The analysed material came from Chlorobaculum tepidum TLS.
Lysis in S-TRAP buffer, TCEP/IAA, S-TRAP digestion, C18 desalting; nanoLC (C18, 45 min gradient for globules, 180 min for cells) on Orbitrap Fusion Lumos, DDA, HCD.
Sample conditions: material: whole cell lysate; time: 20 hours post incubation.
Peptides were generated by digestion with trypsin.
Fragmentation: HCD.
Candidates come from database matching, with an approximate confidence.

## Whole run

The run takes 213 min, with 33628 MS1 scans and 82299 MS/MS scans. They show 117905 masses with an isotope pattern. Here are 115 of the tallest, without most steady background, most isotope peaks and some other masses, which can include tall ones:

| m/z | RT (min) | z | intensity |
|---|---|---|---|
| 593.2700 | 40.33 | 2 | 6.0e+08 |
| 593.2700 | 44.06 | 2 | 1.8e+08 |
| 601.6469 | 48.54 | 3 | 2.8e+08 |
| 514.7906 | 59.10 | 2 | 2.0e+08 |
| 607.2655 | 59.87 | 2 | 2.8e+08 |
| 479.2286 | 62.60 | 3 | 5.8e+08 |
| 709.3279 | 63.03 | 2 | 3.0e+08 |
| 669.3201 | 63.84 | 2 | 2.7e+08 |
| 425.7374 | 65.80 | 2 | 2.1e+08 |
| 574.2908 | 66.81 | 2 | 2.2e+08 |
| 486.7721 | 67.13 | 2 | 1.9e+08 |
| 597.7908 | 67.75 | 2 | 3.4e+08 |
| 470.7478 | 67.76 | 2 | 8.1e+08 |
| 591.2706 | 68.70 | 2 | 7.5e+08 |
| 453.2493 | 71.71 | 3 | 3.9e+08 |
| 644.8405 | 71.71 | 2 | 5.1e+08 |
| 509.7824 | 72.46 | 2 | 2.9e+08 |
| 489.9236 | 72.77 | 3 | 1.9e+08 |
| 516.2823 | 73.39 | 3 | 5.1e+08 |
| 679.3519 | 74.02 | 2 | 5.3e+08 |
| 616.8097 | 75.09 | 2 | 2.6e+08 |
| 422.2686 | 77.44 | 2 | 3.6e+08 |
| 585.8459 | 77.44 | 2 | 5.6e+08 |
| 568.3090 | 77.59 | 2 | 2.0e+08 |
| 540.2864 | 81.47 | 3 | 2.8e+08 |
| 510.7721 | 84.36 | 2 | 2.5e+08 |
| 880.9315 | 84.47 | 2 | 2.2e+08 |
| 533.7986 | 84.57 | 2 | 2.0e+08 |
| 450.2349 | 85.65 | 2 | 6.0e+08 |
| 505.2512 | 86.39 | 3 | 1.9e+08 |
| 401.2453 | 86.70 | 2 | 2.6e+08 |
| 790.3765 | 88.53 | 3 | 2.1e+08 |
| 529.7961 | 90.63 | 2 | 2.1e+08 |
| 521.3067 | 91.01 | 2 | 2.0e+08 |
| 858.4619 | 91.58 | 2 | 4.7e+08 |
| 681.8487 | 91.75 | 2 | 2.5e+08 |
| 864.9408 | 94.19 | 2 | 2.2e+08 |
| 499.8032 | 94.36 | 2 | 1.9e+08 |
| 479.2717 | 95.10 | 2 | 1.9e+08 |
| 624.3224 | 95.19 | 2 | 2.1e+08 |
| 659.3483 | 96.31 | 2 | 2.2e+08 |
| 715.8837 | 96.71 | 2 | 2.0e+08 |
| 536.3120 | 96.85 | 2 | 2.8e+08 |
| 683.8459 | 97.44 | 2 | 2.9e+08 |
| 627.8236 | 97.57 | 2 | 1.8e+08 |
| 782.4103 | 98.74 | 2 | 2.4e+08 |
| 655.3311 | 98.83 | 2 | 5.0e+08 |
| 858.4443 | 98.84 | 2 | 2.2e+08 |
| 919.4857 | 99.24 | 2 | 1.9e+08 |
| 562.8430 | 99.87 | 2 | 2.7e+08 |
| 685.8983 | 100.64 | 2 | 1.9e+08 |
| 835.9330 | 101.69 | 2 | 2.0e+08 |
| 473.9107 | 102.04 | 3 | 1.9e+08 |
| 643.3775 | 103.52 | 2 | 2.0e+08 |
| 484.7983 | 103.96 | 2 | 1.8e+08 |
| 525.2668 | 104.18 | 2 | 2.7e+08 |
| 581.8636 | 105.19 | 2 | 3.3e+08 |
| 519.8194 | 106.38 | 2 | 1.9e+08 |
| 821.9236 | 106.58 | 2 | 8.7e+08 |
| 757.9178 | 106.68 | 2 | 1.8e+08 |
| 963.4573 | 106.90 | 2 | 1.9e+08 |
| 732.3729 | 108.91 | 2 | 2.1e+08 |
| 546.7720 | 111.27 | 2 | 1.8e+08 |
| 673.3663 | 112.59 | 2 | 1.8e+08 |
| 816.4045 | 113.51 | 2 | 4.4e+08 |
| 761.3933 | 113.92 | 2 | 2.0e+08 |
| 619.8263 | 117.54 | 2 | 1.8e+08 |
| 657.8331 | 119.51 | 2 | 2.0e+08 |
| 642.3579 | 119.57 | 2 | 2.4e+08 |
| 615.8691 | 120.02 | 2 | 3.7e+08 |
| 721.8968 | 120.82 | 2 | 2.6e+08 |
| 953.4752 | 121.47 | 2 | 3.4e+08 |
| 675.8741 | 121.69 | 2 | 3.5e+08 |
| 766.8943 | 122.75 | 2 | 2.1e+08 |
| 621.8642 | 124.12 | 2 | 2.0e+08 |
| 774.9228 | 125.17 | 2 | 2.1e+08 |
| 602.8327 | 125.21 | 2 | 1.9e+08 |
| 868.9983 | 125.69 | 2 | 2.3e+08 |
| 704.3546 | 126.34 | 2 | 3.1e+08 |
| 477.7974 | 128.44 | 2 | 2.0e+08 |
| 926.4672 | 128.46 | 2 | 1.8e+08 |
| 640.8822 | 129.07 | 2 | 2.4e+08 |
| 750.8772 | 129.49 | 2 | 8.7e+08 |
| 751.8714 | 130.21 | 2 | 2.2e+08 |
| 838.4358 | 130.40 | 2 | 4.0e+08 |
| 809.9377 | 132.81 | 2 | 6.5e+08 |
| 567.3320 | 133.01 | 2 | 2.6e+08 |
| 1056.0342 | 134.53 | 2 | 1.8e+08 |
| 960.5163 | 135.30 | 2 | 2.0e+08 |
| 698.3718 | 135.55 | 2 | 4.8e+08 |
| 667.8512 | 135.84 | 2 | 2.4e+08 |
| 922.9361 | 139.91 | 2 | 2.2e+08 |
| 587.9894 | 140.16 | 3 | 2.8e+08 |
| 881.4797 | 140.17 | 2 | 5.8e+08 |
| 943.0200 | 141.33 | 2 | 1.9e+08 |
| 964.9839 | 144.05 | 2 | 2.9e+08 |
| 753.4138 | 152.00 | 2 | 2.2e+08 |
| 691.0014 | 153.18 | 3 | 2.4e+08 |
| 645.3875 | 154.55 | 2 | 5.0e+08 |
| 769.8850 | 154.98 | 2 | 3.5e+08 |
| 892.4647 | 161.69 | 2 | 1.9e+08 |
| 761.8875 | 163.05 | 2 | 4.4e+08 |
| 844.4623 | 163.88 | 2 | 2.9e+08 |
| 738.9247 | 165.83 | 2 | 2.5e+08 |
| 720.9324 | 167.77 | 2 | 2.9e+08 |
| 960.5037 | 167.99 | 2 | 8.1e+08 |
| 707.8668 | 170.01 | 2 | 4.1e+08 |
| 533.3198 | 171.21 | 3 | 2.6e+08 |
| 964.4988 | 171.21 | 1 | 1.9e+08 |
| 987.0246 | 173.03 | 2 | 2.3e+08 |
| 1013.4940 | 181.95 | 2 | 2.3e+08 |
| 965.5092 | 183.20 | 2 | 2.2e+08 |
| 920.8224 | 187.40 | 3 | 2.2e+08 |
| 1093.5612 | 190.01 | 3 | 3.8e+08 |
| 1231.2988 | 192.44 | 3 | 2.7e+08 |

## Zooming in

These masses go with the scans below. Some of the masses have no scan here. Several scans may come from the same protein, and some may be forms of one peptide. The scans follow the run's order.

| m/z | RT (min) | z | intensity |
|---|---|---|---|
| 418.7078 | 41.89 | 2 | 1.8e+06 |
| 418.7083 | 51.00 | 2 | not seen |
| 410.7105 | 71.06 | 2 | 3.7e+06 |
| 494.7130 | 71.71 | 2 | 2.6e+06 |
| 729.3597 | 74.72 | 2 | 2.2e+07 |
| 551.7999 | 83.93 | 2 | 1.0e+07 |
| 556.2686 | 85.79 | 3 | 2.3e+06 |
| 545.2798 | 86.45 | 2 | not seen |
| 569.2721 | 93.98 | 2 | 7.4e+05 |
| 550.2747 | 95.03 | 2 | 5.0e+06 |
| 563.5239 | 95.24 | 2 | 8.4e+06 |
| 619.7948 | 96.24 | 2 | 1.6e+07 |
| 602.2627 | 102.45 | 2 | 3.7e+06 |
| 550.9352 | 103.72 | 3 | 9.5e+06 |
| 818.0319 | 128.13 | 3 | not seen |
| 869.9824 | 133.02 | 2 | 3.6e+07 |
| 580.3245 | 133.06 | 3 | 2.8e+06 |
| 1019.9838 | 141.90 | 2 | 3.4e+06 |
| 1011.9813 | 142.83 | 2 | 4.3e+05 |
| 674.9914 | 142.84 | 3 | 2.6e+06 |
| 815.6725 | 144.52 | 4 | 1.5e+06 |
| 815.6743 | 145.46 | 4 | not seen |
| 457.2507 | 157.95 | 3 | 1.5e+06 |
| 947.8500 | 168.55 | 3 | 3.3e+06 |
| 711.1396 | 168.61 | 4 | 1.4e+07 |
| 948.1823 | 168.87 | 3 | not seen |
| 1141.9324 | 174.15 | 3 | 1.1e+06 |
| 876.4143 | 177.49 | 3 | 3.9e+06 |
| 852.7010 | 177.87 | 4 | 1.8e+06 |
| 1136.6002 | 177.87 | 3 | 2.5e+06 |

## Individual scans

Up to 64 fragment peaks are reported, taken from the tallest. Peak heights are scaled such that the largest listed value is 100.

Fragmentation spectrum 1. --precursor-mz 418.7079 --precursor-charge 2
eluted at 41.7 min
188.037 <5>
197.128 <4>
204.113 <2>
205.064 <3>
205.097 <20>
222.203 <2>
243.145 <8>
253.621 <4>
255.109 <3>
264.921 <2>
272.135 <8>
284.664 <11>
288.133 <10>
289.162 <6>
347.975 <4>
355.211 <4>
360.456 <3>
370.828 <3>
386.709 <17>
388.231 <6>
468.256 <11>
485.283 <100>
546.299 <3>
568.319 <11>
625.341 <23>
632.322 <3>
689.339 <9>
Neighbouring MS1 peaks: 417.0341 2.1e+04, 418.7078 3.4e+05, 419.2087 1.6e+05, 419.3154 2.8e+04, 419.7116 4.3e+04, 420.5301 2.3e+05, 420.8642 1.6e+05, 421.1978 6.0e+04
Hits: {"FGM[Oxidation]PVNR": "99%"}
Explained peaks:
| m/z | ion |
|---|---|
| 485.283 | y4 |
| 625.341 | y6-CH4SO |
| 205.097 | b2 |
| 386.709 | parent-CH4SO^2 |
| 568.319 | y5-CH4SO |
| 468.256 | y4-NH3 |
| 288.133 | b3-CH4SO |
| 689.339 | y6 |
| 272.135 | y2-NH3 |
| 243.145 | y4^2 |
| 388.231 | y3 |
| 289.162 | y2 |
| 197.128 | internal PV |
| 205.064 | internal GM[Oxidation] |
| 632.322 | y5 |

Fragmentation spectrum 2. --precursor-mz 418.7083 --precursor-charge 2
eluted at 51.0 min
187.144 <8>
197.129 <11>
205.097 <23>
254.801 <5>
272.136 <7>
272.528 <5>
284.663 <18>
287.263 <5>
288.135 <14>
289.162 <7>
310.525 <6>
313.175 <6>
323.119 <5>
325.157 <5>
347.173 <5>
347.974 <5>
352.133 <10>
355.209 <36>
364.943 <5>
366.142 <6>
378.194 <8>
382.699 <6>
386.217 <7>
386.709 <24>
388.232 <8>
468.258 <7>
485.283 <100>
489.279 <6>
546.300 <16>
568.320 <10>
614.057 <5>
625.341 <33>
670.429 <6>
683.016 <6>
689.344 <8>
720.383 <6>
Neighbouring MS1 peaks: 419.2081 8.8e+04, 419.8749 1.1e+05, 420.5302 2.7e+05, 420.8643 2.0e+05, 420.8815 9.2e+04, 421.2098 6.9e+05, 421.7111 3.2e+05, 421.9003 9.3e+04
The same precursor as scan 1, but 9 min later. The peaks in common include that scan's b2, y2, y3, y4 and y6.
Hits: {"FGM[Oxidation]PVNR": "99%"}
Explained peaks:
| m/z | ion |
|---|---|
| 485.283 | y4 |
| 625.341 | y6-CH4SO |
| 386.709 | parent-CH4SO^2 |
| 205.097 | b2 |
| 288.135 | b3-CH4SO |
| 568.320 | y5-CH4SO |
| 352.133 | b3 |
| 388.232 | y3 |
| 689.344 | y6 |
| 289.162 | y2 |
| 468.258 | y4-NH3 |
| 272.136 | y2-NH3 |

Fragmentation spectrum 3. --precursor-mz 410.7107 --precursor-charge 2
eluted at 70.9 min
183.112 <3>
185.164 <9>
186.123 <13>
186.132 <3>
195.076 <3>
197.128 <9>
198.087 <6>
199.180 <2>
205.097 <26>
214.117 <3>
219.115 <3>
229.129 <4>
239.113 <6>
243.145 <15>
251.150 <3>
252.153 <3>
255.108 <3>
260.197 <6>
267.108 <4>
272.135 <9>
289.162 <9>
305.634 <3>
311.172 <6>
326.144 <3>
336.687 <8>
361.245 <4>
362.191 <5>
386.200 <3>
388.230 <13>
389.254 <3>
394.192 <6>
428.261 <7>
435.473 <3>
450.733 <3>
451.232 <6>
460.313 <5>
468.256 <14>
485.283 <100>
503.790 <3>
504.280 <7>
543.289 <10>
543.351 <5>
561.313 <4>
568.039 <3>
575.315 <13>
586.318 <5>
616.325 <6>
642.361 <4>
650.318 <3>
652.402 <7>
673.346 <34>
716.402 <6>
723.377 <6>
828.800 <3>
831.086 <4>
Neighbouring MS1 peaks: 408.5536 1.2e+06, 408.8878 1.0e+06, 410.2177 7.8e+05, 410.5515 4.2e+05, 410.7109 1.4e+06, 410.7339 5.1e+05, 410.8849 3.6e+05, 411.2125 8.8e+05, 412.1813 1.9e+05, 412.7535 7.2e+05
Compared with scan 1, the neutral mass is about 15.99 Da lighter. Shared peaks include scan 1's b2, y2, y3, y4 and y4^2. Moved by the same mass: scan 1's y5 to 616.325, y6 to 673.346.
Hits: {"FGMPVNR": "99%"}
Explained peaks:
| m/z | ion |
|---|---|
| 485.283 | y4 |
| 673.346 | y6 |
| 205.097 | b2 |
| 243.145 | y4^2 |
| 468.256 | y4-NH3 |
| 388.230 | y3 |
| 186.123 | internal VN-CO |
| 272.135 | y2-NH3 |
| 197.128 | internal PV |
| 289.162 | y2 |
| 616.325 | y5 |
| 311.172 | internal PVN |
| 214.117 | internal VN |

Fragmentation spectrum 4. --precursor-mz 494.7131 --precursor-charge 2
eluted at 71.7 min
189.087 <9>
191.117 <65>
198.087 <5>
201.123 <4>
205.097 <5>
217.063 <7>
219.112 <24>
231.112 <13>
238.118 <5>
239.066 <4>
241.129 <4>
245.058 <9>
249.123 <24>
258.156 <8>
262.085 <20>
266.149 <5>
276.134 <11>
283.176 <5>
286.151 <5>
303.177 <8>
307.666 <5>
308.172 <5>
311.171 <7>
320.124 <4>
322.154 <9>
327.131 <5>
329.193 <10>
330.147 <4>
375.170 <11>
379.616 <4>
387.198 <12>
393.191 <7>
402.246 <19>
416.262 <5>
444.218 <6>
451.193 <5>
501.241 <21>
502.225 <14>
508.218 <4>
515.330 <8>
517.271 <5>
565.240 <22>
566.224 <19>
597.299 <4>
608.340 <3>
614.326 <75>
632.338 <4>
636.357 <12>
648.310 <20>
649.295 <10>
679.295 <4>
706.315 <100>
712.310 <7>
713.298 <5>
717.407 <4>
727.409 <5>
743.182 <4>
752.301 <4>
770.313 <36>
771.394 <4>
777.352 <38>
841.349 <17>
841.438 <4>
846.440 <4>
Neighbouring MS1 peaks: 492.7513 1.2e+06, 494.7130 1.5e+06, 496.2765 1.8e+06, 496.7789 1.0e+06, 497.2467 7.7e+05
Hits: {"FAGFDEM[Oxidation]R": "99%"}
Explained peaks:
| m/z | ion |
|---|---|
| 706.315 | y6-CH4SO |
| 191.117 | a2 |
| 777.352 | y7-CH4SO |
| 770.313 | y6 |
| 219.112 | b2 |
| 566.224 | y4 |
| 841.349 | y7 |
| 502.225 | y4-CH4SO |
| 387.198 | y3-CH4SO |
| 276.134 | b3 |
| 649.295 | y5-CH4SO |
| 322.154 | y2 |
| 258.156 | y2-CH4SO |
| 713.298 | y5 |
| 451.193 | y3 |
| 320.124 | internal GFD |
| 752.301 | y6-H2O |
Probable co-eluting peptide: EFFGDAM[Oxidation]R, charge 2, m/z 494.71; its peaks: y3 393.191, y4 508.218, y5 565.240, y6 712.310

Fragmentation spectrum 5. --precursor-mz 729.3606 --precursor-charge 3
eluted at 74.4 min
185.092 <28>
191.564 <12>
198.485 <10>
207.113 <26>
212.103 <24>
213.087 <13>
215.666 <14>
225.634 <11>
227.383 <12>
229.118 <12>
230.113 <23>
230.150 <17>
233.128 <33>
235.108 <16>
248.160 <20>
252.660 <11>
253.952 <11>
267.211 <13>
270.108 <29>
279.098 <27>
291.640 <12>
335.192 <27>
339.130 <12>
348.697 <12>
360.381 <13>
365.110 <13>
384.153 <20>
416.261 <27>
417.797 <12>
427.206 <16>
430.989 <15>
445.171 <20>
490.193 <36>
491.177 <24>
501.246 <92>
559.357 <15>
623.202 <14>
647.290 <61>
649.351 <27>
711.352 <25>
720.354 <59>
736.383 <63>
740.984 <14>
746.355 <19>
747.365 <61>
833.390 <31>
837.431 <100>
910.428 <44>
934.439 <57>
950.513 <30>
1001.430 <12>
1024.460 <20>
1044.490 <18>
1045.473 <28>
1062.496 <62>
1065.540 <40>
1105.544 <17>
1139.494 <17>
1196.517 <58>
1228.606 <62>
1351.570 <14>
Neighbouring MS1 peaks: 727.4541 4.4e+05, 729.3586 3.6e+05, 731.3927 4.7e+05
Hits: {"YATKPYANTIQTSGYVHDR isolated at M+1": "70%", "YATKPYAN[Deamidated]TIQTSGYVHDR": "20%"}
Explained peaks (first sequence):
| m/z | ion |
|---|---|
| 1062.496 | y9 |
| 747.365 | y6+i |
| 720.354 | b13^2 |
| 934.439 | y8 |
| 833.390 | y7 |
| 1045.473 | y9-NH3 |
| 207.113 | a2 |
| 711.352 | b13-H2O^2 |
| 746.355 | y6 |
| 1044.490 | y9-H2O |
| 235.108 | b2 |
| 427.206 | y3 |

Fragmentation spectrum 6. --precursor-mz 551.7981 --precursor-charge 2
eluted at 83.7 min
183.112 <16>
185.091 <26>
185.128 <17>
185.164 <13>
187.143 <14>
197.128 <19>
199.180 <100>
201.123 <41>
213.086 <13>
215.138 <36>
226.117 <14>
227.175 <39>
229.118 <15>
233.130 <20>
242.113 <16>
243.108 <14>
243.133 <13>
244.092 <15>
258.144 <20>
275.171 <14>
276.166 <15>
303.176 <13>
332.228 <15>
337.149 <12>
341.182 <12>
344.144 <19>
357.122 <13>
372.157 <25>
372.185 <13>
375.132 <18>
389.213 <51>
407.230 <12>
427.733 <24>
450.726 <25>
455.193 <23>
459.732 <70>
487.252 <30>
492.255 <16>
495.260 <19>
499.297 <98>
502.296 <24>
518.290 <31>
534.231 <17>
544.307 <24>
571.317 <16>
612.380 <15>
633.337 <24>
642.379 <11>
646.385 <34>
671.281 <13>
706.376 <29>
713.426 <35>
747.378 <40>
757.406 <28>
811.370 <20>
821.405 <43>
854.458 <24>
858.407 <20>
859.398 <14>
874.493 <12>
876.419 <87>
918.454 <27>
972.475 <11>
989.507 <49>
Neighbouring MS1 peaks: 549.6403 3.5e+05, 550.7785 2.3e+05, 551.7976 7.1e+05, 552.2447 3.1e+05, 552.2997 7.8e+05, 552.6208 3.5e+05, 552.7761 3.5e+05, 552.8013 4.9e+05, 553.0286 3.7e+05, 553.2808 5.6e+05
Hits: {"ILENMINQK": "99%"}
Explained peaks:
| m/z | ion |
|---|---|
| 199.180 | a2 |
| 876.419 | y7 |
| 389.213 | y3 |
| 989.507 | y8 |
| 747.378 | y6 |
| 227.175 | b2 |
| 633.337 | y5 |
| 502.296 | y4 |
| 858.407 | y7-H2O |
| 258.144 | y2-NH3 |
| 495.260 | y8^2 |
| 375.132 | internal ENM |
| 275.171 | y2 |
| 859.398 | y7-NH3 |
| 357.122 | internal ENM-H2O |
| 372.185 | y3-NH3 |
| 972.475 | y8-NH3 |

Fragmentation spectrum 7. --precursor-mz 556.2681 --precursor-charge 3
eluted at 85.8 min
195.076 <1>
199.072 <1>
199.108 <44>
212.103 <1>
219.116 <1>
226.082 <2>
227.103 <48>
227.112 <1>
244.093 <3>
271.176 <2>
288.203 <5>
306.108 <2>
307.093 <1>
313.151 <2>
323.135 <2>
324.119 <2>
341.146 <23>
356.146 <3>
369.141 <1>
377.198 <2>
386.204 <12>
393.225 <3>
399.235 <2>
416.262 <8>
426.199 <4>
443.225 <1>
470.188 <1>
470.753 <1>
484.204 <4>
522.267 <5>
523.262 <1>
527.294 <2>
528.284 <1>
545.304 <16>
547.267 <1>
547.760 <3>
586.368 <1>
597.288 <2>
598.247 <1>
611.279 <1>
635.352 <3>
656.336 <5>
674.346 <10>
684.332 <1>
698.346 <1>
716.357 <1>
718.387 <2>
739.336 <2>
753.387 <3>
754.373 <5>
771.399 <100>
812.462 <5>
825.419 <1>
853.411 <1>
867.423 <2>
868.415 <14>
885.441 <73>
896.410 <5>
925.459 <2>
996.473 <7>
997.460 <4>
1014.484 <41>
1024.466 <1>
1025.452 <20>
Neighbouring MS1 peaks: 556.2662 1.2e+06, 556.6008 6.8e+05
Hits: {"EDIRDQQM[Oxidation]IEAFR": "90%"}
Explained peaks:
| m/z | ion |
|---|---|
| 522.267 | y4 |
| 635.352 | y5 |
| 393.225 | y3 |
| 718.387 | y6-CH4SO |
| 739.336 | b6-H2O |
| 611.279 | b5-H2O |

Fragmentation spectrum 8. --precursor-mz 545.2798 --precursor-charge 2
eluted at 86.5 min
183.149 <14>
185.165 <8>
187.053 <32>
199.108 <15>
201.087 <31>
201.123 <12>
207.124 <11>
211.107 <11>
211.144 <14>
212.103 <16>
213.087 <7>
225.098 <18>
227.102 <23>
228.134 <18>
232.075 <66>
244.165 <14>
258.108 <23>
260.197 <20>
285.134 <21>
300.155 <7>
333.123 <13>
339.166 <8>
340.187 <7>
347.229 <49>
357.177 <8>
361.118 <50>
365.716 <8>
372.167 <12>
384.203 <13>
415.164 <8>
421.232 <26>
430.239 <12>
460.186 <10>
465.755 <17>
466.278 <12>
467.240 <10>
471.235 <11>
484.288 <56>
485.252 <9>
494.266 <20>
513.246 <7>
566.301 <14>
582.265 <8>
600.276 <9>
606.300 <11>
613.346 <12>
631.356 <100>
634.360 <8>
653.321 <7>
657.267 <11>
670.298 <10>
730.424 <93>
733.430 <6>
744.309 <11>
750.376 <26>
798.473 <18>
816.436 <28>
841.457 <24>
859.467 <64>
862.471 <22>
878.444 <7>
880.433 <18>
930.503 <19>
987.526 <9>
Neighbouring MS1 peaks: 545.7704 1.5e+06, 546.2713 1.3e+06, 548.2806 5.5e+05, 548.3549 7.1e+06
Hits: {"LPEPSPLEHA": "90%"}
Explained peaks:
| m/z | ion |
|---|---|
| 750.376 | y7 |
| 183.149 | a2 |
| 211.144 | b2 |
| 653.321 | y6 |
| 340.187 | b3 |
Probable co-eluting peptide: VQEVNM[Oxidation]LLK, charge 2, m/z 545.30; its peaks: b2 228.134, y2 260.197, b3 357.177, y5 634.360, y6 733.430, y7 862.471

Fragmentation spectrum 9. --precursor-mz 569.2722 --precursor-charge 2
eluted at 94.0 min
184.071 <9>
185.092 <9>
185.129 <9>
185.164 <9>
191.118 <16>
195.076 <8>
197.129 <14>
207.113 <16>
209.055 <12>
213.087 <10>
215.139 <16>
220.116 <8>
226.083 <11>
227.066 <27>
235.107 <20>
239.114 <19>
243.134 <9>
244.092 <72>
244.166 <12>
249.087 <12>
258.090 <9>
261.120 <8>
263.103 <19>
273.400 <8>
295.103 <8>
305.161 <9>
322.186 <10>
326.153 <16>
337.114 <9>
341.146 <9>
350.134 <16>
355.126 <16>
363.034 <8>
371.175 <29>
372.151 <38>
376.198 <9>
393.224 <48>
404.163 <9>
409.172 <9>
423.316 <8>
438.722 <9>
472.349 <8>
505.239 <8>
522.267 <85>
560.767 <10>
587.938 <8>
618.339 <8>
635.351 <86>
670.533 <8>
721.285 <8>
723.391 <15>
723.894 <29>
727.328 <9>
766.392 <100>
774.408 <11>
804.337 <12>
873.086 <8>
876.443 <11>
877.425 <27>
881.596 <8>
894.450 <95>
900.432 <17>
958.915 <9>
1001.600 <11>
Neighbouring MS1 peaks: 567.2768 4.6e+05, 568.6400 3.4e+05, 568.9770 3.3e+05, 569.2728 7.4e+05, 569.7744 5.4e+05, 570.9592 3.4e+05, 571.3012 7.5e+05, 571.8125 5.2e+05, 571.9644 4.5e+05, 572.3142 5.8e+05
Compared with scan 7, the neutral mass is about 529.25 Da lighter. Shared peaks include that scan's y3, y4 and y5.
Hits: {"DQQMIEAFR": "99%"}
Explained peaks:
| m/z | ion |
|---|---|
| 766.392 | y6 |
| 894.450 | y7 |
| 635.351 | y5 |
| 522.267 | y4 |
| 244.092 | b2 |
| 393.224 | y3 |
| 372.151 | b3 |
| 227.066 | b2-NH3 |
| 877.425 | y7-NH3 |
| 355.126 | b3-NH3 |
| 215.139 | internal IE-CO |
| 876.443 | y7-H2O |
| 226.083 | b2-H2O |
| 322.186 | y2 |
| 243.134 | internal IE |
| 305.161 | y2-NH3 |
| 438.722 | y7-H2O^2 |
| 376.198 | y3-NH3 |
| 505.239 | y4-NH3 |

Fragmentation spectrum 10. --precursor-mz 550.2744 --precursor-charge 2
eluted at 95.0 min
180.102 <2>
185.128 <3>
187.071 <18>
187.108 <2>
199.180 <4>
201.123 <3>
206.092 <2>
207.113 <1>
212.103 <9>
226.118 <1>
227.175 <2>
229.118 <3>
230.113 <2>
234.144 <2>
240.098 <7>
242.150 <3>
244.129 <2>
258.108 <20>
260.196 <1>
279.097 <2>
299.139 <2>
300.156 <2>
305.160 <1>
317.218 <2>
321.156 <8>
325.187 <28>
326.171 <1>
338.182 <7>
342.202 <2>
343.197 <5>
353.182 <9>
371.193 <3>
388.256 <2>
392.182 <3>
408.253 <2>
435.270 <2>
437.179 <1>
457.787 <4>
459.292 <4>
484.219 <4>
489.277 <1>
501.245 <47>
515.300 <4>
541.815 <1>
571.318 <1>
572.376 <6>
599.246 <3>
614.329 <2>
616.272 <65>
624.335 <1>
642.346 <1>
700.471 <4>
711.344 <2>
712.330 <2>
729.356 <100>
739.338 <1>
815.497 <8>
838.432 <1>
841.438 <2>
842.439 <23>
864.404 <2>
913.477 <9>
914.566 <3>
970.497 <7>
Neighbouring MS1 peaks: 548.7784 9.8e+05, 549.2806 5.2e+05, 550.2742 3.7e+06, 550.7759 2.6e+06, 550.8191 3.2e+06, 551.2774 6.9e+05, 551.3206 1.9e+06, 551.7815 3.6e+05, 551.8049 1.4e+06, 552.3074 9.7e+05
Hits: {"EGAILDYYR": "99%"}
Explained peaks:
| m/z | ion |
|---|---|
| 729.356 | y5 |
| 616.272 | y4 |
| 501.245 | y3 |
| 842.439 | y6 |
| 258.108 | b3 |
| 187.071 | b2 |
| 353.182 | b4-H2O |
| 913.477 | y7 |
| 321.156 | y2-NH3 |
| 338.182 | y2 |
| 240.098 | b3-H2O |
| 970.497 | y8 |
| 343.197 | a4 |
| 199.180 | internal IL-CO |
| 484.219 | y3-NH3 |
| 201.123 | internal LD-CO |
| 392.182 | internal LDY |
| 185.128 | internal AI |
| 229.118 | internal LD |
| 599.246 | y4-NH3 |
| 242.150 | internal GAI |
| 371.193 | b4 |
| 712.330 | y5-NH3 |
| 279.097 | internal DY |
| 230.113 | a3 |
| 342.202 | internal ILD |
| 227.175 | internal IL |
| 711.344 | y5-H2O |

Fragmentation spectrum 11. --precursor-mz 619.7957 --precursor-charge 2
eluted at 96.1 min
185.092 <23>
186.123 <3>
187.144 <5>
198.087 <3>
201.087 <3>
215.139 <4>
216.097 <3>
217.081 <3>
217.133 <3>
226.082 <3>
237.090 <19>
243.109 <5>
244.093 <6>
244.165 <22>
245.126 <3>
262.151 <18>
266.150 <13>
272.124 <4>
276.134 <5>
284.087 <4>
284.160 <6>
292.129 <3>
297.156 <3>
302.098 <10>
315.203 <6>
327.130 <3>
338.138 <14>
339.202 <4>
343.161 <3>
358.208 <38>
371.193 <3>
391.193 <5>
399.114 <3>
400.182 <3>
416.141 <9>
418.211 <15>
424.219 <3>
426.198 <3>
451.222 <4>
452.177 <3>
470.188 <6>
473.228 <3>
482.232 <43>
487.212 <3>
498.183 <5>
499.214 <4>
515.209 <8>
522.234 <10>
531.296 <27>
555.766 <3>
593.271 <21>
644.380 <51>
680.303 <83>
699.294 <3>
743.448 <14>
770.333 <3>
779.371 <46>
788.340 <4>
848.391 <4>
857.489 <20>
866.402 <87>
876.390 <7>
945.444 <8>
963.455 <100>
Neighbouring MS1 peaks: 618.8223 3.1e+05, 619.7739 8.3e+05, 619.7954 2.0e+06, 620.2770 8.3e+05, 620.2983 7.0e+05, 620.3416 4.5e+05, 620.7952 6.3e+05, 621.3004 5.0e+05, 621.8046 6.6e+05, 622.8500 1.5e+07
Hits: {"AGFPSVSAMESR": "99%"}
Explained peaks:
| m/z | ion |
|---|---|
| 963.455 | y9 |
| 866.402 | y8 |
| 680.303 | y6 |
| 779.371 | y7 |
| 482.232 | y9^2 |
| 185.092 | internal PS |
| 593.271 | y5 |
| 262.151 | y2 |
| 266.150 | internal PSV-H2O |
| 522.234 | y4 |
| 945.444 | y9-H2O |
| 284.160 | internal PSV |
| 276.134 | b3 |
| 391.193 | y3 |
| 848.391 | b9 |
| 555.766 | y10^2 |
| 217.081 | internal ES |
| 371.193 | internal PSVS |
| 473.228 | y9-H2O^2 |
| 245.126 | y2-NH3 |
Probable co-eluting peptide: GASETAEAAITAM[Oxidation], charge 2, m/z 619.78; its peaks: b3 216.097, y2 237.090, y3 338.138, y4 451.222, b9 788.340

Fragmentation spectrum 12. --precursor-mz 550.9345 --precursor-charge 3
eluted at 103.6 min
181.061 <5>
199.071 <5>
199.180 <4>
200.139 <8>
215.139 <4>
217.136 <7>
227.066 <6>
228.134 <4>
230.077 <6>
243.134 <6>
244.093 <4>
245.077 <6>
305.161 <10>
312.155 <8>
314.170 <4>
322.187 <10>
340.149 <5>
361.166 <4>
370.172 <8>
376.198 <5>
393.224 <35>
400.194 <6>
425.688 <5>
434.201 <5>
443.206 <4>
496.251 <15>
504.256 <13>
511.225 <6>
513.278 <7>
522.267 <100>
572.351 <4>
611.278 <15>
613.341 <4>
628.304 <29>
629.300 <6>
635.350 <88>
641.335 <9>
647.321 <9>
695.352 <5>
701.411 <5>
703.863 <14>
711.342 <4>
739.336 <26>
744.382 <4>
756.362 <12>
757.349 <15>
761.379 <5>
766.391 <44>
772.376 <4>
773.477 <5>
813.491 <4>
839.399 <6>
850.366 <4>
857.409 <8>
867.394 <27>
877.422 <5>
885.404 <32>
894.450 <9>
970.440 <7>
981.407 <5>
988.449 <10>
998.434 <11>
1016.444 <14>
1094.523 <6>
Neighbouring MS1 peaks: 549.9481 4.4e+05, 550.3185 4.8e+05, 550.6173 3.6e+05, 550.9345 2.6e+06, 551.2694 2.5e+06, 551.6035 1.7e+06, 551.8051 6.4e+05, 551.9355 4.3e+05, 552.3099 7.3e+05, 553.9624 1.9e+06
Relative to scan 7, the neutral mass is about 16.00 Da lighter. The peaks in common include that scan's y3, y4 and y5.
Hits: {"EDIRDQQMIEAFR": "99%"}
Explained peaks:
| m/z | ion |
|---|---|
| 522.267 | y4 |
| 635.350 | y5 |
| 766.391 | y6 |
| 393.224 | y3 |
| 885.404 | b7 |
| 867.394 | b7-H2O |
| 739.336 | b6-H2O |
| 757.349 | b6 |
| 496.251 | b4-H2O |
| 611.278 | b5-H2O |
| 703.863 | y11^2 |
| 1016.444 | b8 |
| 504.256 | y4-H2O |
| 998.434 | b8-H2O |
| 305.161 | y2-NH3 |
| 322.187 | y2 |
| 988.449 | a8 |
| 894.450 | y7 |
| 647.321 | y10^2 |
| 857.409 | a7 |
| 370.172 | b6-H2O^2 |
| 513.278 | internal IRDQ |
| 400.194 | internal RDQ |
| 243.134 | internal IE |
| 245.077 | b2 |
| 227.066 | b2-H2O |
| 376.198 | y3-NH3 |
| 761.379 | y12^2 |
| 434.201 | b7-H2O^2 |
| 340.149 | b3-H2O |
| 695.352 | y11-NH3^2 |
| 877.422 | y7-NH3 |
| 443.206 | b7^2 |
| 244.093 | internal DQ |
| 314.170 | internal IEA |
| 215.139 | internal IE-CO |

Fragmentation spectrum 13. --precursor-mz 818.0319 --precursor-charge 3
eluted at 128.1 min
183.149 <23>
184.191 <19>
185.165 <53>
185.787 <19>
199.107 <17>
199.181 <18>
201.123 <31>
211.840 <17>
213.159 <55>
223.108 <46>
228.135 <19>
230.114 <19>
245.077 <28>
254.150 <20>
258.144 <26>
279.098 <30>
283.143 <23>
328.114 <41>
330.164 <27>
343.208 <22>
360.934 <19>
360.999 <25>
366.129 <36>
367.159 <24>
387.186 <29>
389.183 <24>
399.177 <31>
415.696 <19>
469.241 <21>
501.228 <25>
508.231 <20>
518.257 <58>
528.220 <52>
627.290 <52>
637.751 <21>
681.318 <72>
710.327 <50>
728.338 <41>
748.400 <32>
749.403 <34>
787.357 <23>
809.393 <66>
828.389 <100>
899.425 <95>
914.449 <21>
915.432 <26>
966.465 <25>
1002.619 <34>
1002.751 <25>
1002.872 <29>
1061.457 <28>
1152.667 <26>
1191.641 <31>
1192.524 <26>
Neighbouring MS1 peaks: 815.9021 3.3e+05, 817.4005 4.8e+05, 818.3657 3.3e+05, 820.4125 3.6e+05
Hits: {"NFHEVTVSYDETMAFYNQEK": "99%"}
Explained peaks:
| m/z | ion |
|---|---|
| 828.389 | y6 |
| 899.425 | y7 |
| 681.318 | y5 |
| 809.393 | b7-H2O |
| 518.257 | y4 |
| 528.220 | b4 |
| 627.290 | b5 |
| 710.327 | b6-H2O |
| 728.338 | b6 |
| 366.129 | internal SYD |
| 201.123 | internal VT |
| 399.177 | b3 |
| 279.098 | internal YD |
| 387.186 | y3-NH3 |
| 245.077 | internal DE |
| 330.164 | internal EVT |
| 258.144 | y2-H2O |
| 1192.524 | b10 |
| 501.228 | y4-NH3 |

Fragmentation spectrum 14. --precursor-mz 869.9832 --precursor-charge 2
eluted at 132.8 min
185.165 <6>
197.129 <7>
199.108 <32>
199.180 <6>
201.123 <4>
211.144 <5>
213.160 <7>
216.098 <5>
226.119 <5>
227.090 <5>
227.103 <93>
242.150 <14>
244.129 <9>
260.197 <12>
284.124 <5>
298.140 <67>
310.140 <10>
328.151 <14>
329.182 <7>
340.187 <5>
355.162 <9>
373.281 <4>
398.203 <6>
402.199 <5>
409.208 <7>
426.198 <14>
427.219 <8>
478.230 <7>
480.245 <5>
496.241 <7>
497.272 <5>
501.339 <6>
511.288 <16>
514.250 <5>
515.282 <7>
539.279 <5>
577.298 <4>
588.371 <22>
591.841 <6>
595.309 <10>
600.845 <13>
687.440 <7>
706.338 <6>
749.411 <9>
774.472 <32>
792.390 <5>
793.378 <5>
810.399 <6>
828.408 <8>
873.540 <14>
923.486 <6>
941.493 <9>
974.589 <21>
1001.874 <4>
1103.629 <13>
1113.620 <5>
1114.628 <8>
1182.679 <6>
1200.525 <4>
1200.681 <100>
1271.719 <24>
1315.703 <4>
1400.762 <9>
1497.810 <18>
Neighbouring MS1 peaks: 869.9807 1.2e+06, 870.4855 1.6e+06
Hits: {"GALPEAPETVSVSQIIK": "99%"}
Explained peaks:
| m/z | ion |
|---|---|
| 1200.681 | y11 |
| 227.103 | internal PE |
| 298.140 | internal PEA |
| 199.108 | internal PE-CO |
| 774.472 | y7 |
| 1271.719 | y12 |
| 588.371 | y5 |
| 974.589 | y9 |
| 1497.810 | y14 |
| 511.288 | a6 |
| 328.151 | internal PET |
| 242.150 | b3 |
| 873.540 | y8 |
| 1103.629 | y10 |
| 600.845 | y11^2 |
| 260.197 | y2 |
| 310.140 | internal PET-H2O |
| 749.411 | y14^2 |
| 1400.762 | y13 |
| 427.219 | internal PETV |
| 329.182 | internal SQI |
| 687.440 | y6 |
| 591.841 | y11-H2O^2 |
| 1182.679 | y11-H2O |
| 501.339 | y4 |
| 514.250 | internal PETVS |
| 340.187 | internal LPE |
| 539.279 | b6 |
| 216.098 | internal SQ |
| 211.144 | internal LP |
| 402.199 | internal SVSQ |
| 373.281 | y3 |
| 201.123 | internal TV |

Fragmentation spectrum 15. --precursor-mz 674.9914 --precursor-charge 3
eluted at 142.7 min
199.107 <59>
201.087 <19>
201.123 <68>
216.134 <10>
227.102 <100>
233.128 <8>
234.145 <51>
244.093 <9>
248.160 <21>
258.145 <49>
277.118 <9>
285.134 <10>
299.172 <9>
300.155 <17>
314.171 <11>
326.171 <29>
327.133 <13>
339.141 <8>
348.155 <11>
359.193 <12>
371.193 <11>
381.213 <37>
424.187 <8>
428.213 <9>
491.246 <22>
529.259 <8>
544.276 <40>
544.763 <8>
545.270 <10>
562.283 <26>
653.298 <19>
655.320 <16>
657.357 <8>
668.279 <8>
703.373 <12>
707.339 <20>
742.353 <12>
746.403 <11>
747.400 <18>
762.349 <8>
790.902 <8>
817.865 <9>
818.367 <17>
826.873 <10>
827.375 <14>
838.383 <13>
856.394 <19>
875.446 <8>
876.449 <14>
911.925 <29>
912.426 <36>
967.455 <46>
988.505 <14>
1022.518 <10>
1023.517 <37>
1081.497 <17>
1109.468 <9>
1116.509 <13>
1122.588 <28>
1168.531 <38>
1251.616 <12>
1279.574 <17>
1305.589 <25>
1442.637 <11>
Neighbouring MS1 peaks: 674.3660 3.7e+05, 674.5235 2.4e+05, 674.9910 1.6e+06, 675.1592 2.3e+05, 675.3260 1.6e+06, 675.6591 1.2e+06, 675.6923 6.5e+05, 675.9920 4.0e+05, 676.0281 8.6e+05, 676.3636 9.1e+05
Hits: {"SLGIEAFHSNPYYYFSK": "99%"}
Explained peaks:
| m/z | ion |
|---|---|
| 201.123 | b2 |
| 234.145 | y2 |
| 258.145 | b3 |
| 967.455 | y7 |
| 544.276 | y4 |
| 1168.531 | y9 |
| 381.213 | y3 |
| 912.426 | y15^2+i |
| 911.925 | y15^2 |
| 1305.589 | y10 |
| 707.339 | y5 |
| 653.298 | y10^2 |
| 1081.497 | y8 |
| 300.155 | internal GIE |
| 818.367 | y13-NH3^2 |
| 827.375 | y13^2+i |
| 314.171 | internal IEA |
| 371.193 | internal GIEA |
| 348.155 | internal EAF |
| 216.134 | y2-H2O |
| 826.873 | y13^2 |
| 817.865 | y13-H2O^2 |
| 762.349 | y12^2 |
| 339.141 | internal HSN |
| 424.187 | internal PYY |

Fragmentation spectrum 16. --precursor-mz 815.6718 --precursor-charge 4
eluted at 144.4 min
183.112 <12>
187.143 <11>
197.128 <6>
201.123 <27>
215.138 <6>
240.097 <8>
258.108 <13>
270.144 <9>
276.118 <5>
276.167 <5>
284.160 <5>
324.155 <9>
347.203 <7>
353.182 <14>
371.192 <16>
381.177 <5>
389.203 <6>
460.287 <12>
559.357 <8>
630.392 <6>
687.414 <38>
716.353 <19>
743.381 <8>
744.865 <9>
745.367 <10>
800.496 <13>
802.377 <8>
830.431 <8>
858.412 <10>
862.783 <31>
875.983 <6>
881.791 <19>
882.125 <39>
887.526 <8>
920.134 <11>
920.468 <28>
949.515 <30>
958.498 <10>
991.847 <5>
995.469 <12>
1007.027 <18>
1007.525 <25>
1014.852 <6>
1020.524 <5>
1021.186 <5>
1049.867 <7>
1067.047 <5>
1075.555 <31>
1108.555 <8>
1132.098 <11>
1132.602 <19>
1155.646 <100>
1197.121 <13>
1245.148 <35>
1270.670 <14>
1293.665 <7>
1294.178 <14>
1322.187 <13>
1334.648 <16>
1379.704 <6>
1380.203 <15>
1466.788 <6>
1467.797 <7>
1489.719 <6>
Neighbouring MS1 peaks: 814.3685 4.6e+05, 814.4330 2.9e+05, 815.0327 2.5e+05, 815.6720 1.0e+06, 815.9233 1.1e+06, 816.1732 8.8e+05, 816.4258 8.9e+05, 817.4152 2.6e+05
Hits: {"ISSTIDGPPELHDFQRPVN[Deamidated]GGGPSLGAVLATR": "98%"}
Explained peaks:
| m/z | ion |
|---|---|
| 1155.646 | y13 |
| 882.125 | y26^3+i |
| 687.414 | y7 |
| 1245.148 | y24^2 |
| 1075.555 | y21^2 |
| 862.783 | y25^3 |
| 949.515 | y19^2 |
| 920.468 | y27^3+i |
| 201.123 | b2 |
| 1007.525 | y20^2+i |
| 881.791 | y26^3 |
| 1132.602 | y22^2+i |
| 1007.027 | y20^2 |
| 371.192 | b4-H2O |
| 1380.203 | y27^2+i |
| 1270.670 | y14 |
| 1294.178 | y25^2+i |
| 800.496 | y8 |
| 1322.187 | y26^2 |
| 258.108 | internal SST-H2O |
| 460.287 | y4 |
| 183.112 | b2-H2O |
| 1132.098 | y22^2 |
| 187.143 | internal TI-CO |
| 920.134 | y27^3 |
| 324.155 | internal PPE |
| 270.144 | b3-H2O |
| 559.357 | y5 |
| 887.526 | y9 |
| 830.431 | y24^3 |
| 1467.797 | y16+i |
| 347.203 | y3 |
| 1293.665 | y25^2 |
| 1379.704 | y27^2 |
| 215.138 | internal TI |
| 389.203 | b4 |
| 630.392 | y6 |
| 197.128 | internal PV |
| 1466.788 | y16 |
| 875.983 | y18^2 |
| 276.167 | y2 |
| 1020.524 | y30^3 |
| 1067.047 | y21-NH3^2 |
| 276.118 | internal SST |
| 381.177 | internal GPPE |

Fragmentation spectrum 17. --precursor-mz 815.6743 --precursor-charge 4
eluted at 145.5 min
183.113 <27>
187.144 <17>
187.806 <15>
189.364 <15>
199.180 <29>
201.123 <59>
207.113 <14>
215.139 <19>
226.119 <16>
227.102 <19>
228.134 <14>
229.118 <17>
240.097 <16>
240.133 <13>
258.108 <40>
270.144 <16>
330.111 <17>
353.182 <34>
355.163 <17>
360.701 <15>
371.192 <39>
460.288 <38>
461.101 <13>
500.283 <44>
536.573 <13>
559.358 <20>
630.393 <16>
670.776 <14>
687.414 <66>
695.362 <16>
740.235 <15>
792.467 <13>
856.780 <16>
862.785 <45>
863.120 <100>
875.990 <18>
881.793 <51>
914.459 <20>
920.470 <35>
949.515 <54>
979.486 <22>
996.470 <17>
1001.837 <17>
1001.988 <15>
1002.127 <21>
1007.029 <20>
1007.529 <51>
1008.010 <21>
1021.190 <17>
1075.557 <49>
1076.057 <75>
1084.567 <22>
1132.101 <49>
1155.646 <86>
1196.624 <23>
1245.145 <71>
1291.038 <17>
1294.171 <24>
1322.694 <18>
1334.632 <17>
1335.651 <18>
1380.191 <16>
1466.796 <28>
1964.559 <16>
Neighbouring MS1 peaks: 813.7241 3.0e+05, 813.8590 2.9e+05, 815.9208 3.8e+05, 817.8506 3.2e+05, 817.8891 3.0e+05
The same precursor as scan 16. The peaks in common include scan 16's y16, y19^2, y20^2, y21^2, y22^2, y24^2, y25^3 and y26^3.
Hits: {"ISSTIDGPPELHDFQRPVN[Deamidated]GGGPSLGAVLATR": "95%"}
Explained peaks:
| m/z | ion |
|---|---|
| 863.120 | y25^3+i |
| 1155.646 | y13 |
| 1076.057 | y21^2+i |
| 1245.145 | y24^2 |
| 687.414 | y7 |
| 201.123 | b2 |
| 949.515 | y19^2 |
| 881.793 | y26^3 |
| 1132.101 | y22^2 |
| 1075.557 | y21^2 |
| 862.785 | y25^3 |
| 371.192 | b4-H2O |
| 460.288 | y4 |
| 1466.796 | y16 |
| 183.113 | b2-H2O |
| 1196.624 | y23^2 |
| 559.358 | y5 |
| 1007.029 | y20^2 |
| 215.139 | internal TI |
| 227.102 | internal PE |
| 187.144 | internal TI-CO |
| 229.118 | internal ID |
| 270.144 | b3-H2O |
| 630.393 | y6 |
| 228.134 | internal GAV |

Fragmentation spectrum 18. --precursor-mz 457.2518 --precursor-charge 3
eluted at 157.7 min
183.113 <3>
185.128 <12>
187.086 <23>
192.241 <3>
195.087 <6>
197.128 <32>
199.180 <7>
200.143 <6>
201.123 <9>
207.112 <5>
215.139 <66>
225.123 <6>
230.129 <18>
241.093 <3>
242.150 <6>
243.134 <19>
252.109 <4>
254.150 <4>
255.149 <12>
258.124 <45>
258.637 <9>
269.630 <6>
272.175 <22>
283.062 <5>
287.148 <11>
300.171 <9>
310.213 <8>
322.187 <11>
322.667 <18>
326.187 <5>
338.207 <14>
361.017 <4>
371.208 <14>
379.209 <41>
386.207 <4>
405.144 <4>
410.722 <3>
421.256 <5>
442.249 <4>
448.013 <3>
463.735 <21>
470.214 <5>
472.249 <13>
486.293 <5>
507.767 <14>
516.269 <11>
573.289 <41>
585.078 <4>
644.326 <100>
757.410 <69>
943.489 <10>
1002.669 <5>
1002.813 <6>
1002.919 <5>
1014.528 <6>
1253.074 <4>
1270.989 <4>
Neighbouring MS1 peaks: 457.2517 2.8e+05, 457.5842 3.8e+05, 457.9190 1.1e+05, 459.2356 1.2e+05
Hits: {"ELIAWLAGHGFR": "99%"}
Explained peaks:
| m/z | ion |
|---|---|
| 644.326 | y6 |
| 757.410 | y7 |
| 215.139 | a2 |
| 258.124 | internal AW |
| 379.209 | y3 |
| 573.289 | y5 |
| 272.175 | internal WL-CO |
| 463.735 | y8-NH3^2 |
| 243.134 | b2 |
| 322.667 | y6^2 |
| 230.129 | internal AW-CO |
| 338.207 | b3-H2O |
| 507.767 | y9^2 |
| 371.208 | internal IAW |
| 472.249 | y8^2 |
| 185.128 | internal IA |
| 516.269 | y4 |
| 322.187 | y2 |
| 287.148 | y5^2 |
| 943.489 | y8 |
| 258.637 | y4^2 |
| 300.171 | internal WL |
| 1014.528 | y9 |
| 195.087 | internal GH |
| 225.123 | b2-H2O |
| 242.150 | internal LAG |
| 252.109 | internal GHG |

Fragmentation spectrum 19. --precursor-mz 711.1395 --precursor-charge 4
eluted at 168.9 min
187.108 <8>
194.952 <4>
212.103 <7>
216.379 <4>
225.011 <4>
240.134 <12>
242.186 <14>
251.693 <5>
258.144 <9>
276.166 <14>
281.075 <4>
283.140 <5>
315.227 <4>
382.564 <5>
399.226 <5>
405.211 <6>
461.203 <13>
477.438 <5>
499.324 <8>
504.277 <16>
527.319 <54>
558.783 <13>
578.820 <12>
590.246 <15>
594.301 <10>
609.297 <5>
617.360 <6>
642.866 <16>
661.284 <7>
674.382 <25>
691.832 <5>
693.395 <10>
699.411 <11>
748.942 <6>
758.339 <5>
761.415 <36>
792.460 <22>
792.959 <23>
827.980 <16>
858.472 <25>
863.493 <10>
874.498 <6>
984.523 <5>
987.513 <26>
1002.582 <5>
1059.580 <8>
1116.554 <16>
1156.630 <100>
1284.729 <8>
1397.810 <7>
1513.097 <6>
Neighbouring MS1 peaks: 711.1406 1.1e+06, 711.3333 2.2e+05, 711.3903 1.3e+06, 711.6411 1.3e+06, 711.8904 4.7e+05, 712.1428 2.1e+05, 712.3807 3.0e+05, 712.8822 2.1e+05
Hits: {"KGELVPSFEEAASVLKPGQISGIVETR": "99%"}
Explained peaks:
| m/z | ion |
|---|---|
| 1156.630 | y11 |
| 527.319 | b5 |
| 761.415 | y7 |
| 987.513 | b9 |
| 858.472 | b8 |
| 674.382 | y6 |
| 792.959 | y15^2+i |
| 792.460 | y15^2 |
| 642.866 | y12^2 |
| 504.277 | y4 |
| 1116.554 | b10 |
| 827.980 | y16^2 |
| 590.246 | internal PSFEE |
| 276.166 | y2 |
| 242.186 | internal LK |
| 461.203 | internal PSFE |
| 558.783 | b10^2 |
| 240.134 | internal ASV-H2O |
| 578.820 | y11^2 |
| 699.411 | y13^2 |
| 693.395 | b7-H2O |
| 863.493 | y17^2 |
| 594.301 | b11^2 |
| 258.144 | internal ASV |
| 187.108 | internal SV |
| 499.324 | a5 |
| 1284.729 | y12 |
| 1059.580 | y10 |
| 1397.810 | y13 |
| 661.284 | internal PSFEEA |
| 874.498 | y8 |
| 748.942 | y14^2 |
| 405.211 | y3 |
| 617.360 | y5 |
| 984.523 | b19^2 |
| 283.140 | internal PGQ |
| 399.226 | internal GELV |

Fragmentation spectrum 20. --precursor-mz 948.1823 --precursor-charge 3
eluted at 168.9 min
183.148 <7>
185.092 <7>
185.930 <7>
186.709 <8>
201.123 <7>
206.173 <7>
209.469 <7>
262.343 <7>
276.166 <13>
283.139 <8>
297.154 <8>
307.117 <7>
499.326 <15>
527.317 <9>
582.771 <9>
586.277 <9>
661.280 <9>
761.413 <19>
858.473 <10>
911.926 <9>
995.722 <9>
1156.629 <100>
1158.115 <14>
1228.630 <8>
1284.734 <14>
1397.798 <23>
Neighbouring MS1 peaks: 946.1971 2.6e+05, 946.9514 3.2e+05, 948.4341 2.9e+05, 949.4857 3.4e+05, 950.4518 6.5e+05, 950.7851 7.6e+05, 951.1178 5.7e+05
Hits: {"KGELVPSFEEAASVLKPGQISGIVETR isolated at M+1": "90%"}
Explained peaks:
| m/z | ion |
|---|---|
| 1156.629 | y11 |
| 1397.798 | y13 |
| 761.413 | y7 |
| 499.326 | a5 |
| 1158.115 | y22^2 |
| 1284.734 | y12 |
| 276.166 | y2 |
| 858.473 | b8 |
| 661.280 | internal PSFEEA |
| 527.317 | b5 |
| 297.154 | b3-H2O |
| 283.139 | internal PGQ |
| 201.123 | internal IS |
| 185.092 | internal PS |

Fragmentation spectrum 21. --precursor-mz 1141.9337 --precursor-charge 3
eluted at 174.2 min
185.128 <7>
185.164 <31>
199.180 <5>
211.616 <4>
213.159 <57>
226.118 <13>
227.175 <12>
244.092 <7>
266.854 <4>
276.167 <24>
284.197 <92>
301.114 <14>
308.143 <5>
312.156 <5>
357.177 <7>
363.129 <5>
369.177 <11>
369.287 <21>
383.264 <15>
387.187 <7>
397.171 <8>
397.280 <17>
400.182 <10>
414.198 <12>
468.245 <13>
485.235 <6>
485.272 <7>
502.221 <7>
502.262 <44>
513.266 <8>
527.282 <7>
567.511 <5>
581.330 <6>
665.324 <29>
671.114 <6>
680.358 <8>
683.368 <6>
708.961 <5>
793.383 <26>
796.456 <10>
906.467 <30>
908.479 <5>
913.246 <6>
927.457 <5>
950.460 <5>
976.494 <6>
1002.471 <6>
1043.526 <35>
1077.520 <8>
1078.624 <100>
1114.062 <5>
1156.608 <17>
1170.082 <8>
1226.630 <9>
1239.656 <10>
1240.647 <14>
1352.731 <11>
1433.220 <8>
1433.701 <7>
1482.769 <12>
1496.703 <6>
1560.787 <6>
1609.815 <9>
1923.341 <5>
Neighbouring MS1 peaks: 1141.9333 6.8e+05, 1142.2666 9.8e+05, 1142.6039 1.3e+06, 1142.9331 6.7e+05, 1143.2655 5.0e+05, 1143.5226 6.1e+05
Hits: {"IVAIVGNEIILASDVNEQELM[Oxidation]LHLQYPETR": "90%"}
Explained peaks:
| m/z | ion |
|---|---|
| 284.197 | b3 |
| 213.159 | b2 |
| 502.262 | y4 |
| 1043.526 | y8 |
| 185.164 | a2 |
| 906.467 | y7 |
| 665.324 | y5 |
| 793.383 | y6 |
| 276.167 | y2 |
| 369.287 | a4 |
| 397.280 | b4 |
| 1156.608 | y9 |
| 383.264 | internal VAIV |
| 301.114 | internal GNE |
| 414.198 | internal GNEI |
| 227.175 | internal II |
| 1352.731 | y11-CH4SO |
| 400.182 | internal VGNE |
| 796.456 | b8 |
| 513.266 | y8-H2O^2 |
| 357.177 | internal NEI |
| 244.092 | internal NE |
| 387.187 | internal LASD |
| 185.128 | internal AI |
| 485.235 | y4-NH3 |
| 199.180 | internal II-CO |

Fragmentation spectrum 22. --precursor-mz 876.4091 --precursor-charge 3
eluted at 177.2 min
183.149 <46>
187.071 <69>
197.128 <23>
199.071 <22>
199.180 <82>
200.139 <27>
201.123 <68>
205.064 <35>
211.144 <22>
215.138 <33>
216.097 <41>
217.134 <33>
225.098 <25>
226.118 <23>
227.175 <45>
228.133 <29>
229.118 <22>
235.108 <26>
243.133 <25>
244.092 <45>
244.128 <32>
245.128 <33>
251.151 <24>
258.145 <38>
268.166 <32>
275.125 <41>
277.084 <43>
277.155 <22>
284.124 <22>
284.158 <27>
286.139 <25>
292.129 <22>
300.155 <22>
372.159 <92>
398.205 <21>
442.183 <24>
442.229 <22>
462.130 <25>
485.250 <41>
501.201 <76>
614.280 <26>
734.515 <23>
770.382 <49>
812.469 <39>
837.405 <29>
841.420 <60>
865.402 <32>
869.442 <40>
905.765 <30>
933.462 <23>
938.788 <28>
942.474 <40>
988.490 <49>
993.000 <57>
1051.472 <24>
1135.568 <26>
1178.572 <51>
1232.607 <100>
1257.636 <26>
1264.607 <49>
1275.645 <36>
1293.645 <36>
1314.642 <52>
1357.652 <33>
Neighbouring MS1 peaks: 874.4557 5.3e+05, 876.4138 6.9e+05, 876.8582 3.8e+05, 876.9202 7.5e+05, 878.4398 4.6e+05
Hits: {"HHQVSFEWTGGEPFFAGIDFYR": "90%"}
Explained peaks:
| m/z | ion |
|---|---|
| 1232.607 | y10 |
| 841.420 | y7 |
| 988.490 | y8 |
| 770.382 | y6 |
| 244.092 | internal GGE |
| 485.250 | y3 |
| 216.097 | internal TGG |
| 275.125 | b2 |
| 865.402 | b7 |
| 837.405 | a7 |
| 1135.568 | y9 |
| 286.139 | b5-H2O^2 |
| 243.133 | y3^2 |
| 1051.472 | b8 |
| 284.124 | internal GEP |
| 292.129 | y4-NH3^2 |

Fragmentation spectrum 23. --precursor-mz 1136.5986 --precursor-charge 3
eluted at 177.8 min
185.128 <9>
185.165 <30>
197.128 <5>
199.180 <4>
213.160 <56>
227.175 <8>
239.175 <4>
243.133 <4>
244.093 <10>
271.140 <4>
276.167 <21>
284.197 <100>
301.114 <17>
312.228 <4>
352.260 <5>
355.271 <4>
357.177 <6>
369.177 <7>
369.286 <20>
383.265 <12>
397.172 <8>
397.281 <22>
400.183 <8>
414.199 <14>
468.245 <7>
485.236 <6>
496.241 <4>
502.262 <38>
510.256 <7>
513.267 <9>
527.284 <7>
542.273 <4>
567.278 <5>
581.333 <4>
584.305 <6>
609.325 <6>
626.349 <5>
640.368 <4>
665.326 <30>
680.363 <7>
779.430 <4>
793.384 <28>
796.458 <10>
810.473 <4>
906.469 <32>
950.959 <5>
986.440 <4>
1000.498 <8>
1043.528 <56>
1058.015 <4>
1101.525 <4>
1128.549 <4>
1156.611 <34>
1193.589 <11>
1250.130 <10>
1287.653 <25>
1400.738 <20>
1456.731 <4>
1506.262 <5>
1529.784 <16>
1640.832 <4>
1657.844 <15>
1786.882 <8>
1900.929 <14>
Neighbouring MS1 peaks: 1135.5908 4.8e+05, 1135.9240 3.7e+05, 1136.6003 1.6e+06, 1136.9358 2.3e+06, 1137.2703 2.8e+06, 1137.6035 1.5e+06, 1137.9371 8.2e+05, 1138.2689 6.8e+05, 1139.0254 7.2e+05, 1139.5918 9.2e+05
Against scan 21, the neutral mass is about 16.01 Da lighter. The peaks in common include that scan's b8, y2, y4, y5, y6, y7, y8 and y9.
Hits: {"IVAIVGNEIILASDVNEQELMLHLQYPETR": "99%"}
Explained peaks:
| m/z | ion |
|---|---|
| 284.197 | b3 |
| 1043.528 | y8 |
| 213.160 | b2 |
| 502.262 | y4 |
| 1156.611 | y9 |
| 906.469 | y7 |
| 665.326 | y5 |
| 185.165 | a2 |
| 793.384 | y6 |
| 1287.653 | y10 |
| 397.281 | b4 |
| 276.167 | y2 |
| 1400.738 | y11 |
| 369.286 | a4 |
| 301.114 | internal GNE |
| 1529.784 | y12 |
| 1657.844 | y13 |
| 1900.929 | y15 |
| 414.199 | internal GNEI |
| 383.265 | internal VAIV |
| 1193.589 | y20^2 |
| 796.458 | b8 |
| 244.093 | internal NE |
| 1250.130 | y21^2 |
| 185.128 | internal AI |
| 513.267 | y8-H2O^2 |
| 1000.498 | y16^2 |
| 400.183 | internal VGNE |
| 1786.882 | y14 |
| 227.175 | internal II |
| 357.177 | internal NEI |
| 485.236 | y4-NH3 |
| 950.959 | y15^2 |
| 1506.262 | y26^2 |
| 779.430 | b8-NH3 |
| 542.273 | internal HLQY |
| 1058.015 | y17^2 |
| 1101.525 | y18^2 |
| 271.140 | internal VGN |
| 1456.731 | y25^2 |
| 199.180 | internal II-CO |
| 243.133 | internal EI |

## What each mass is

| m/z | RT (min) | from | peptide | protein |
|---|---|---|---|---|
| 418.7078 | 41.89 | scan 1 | FGM[Oxidation]PVNR | surA |
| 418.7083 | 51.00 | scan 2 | FGM[Oxidation]PVNR | surA |
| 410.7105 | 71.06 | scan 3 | FGMPVNR | surA |
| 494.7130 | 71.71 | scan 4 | FAGFDEM[Oxidation]R | AslB/AtsB family protein (Q8KE97) |
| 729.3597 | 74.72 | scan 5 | YATKPYANTIQTSGYVHDR isolated at M+1 (uncertain) | AslB/AtsB family protein (Q8KE97) |
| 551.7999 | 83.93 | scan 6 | ILENMINQK | surA |
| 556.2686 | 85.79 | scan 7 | EDIRDQQM[Oxidation]IEAFR | surA |
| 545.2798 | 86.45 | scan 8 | LPEPSPLEHA | AslB/AtsB family protein (Q8KE97) |
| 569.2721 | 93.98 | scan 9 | DQQMIEAFR | surA |
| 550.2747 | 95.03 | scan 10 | EGAILDYYR | AslB/AtsB family protein (Q8KE97) |
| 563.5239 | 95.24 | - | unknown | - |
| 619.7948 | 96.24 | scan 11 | AGFPSVSAMESR | surA |
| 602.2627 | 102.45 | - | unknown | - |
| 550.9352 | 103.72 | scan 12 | EDIRDQQMIEAFR | surA |
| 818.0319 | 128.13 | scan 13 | NFHEVTVSYDETMAFYNQEK | surA |
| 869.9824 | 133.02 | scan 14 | GALPEAPETVSVSQIIK | surA |
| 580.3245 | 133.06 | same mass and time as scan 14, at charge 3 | GALPEAPETVSVSQIIK | surA |
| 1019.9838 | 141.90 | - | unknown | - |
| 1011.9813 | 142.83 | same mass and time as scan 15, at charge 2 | SLGIEAFHSNPYYYFSK | AslB/AtsB family protein (Q8KE97) |
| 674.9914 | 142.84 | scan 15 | SLGIEAFHSNPYYYFSK | AslB/AtsB family protein (Q8KE97) |
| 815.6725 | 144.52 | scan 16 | ISSTIDGPPELHDFQRPVN[Deamidated]GGGPSLGAVLATR | AslB/AtsB family protein (Q8KE97) |
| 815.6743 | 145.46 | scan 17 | ISSTIDGPPELHDFQRPVN[Deamidated]GGGPSLGAVLATR | AslB/AtsB family protein (Q8KE97) |
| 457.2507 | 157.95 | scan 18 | ELIAWLAGHGFR | AslB/AtsB family protein (Q8KE97) |
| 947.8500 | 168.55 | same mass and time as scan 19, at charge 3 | KGELVPSFEEAASVLKPGQISGIVETR | surA |
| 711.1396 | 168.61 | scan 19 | KGELVPSFEEAASVLKPGQISGIVETR | surA |
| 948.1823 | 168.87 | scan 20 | KGELVPSFEEAASVLKPGQISGIVETR isolated at M+1 | surA |
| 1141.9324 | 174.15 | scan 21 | IVAIVGNEIILASDVNEQELM[Oxidation]LHLQYPETR | surA |
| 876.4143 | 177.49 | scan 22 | HHQVSFEWTGGEPFFAGIDFYR | AslB/AtsB family protein (Q8KE97) |
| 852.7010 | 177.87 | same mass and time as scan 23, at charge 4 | IVAIVGNEIILASDVNEQELMLHLQYPETR | surA |
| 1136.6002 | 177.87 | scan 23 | IVAIVGNEIILASDVNEQELMLHLQYPETR | surA |

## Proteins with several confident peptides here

- Scans 1, 2, 3, 6, 7, 9, 11, 12, 13, 14, 19, 20, 21 and 23: 9 peptides of Peptidyl-prolyl cis-trans isomerase SurA (surA, Q8KAA2). These scans cover residues 31-60, 69-77, 108-126, 133-145, 148-184 and 238-264 of its 438 residues.
- Scans 4, 5, 8, 10, 15, 16, 17, 18 and 22: 8 peptides of AslB/AtsB family protein (CT0792, Q8KE97). These scans cover residues 64-85, 94-156, 180-205, 287-294 and 385-394 of its 394 residues.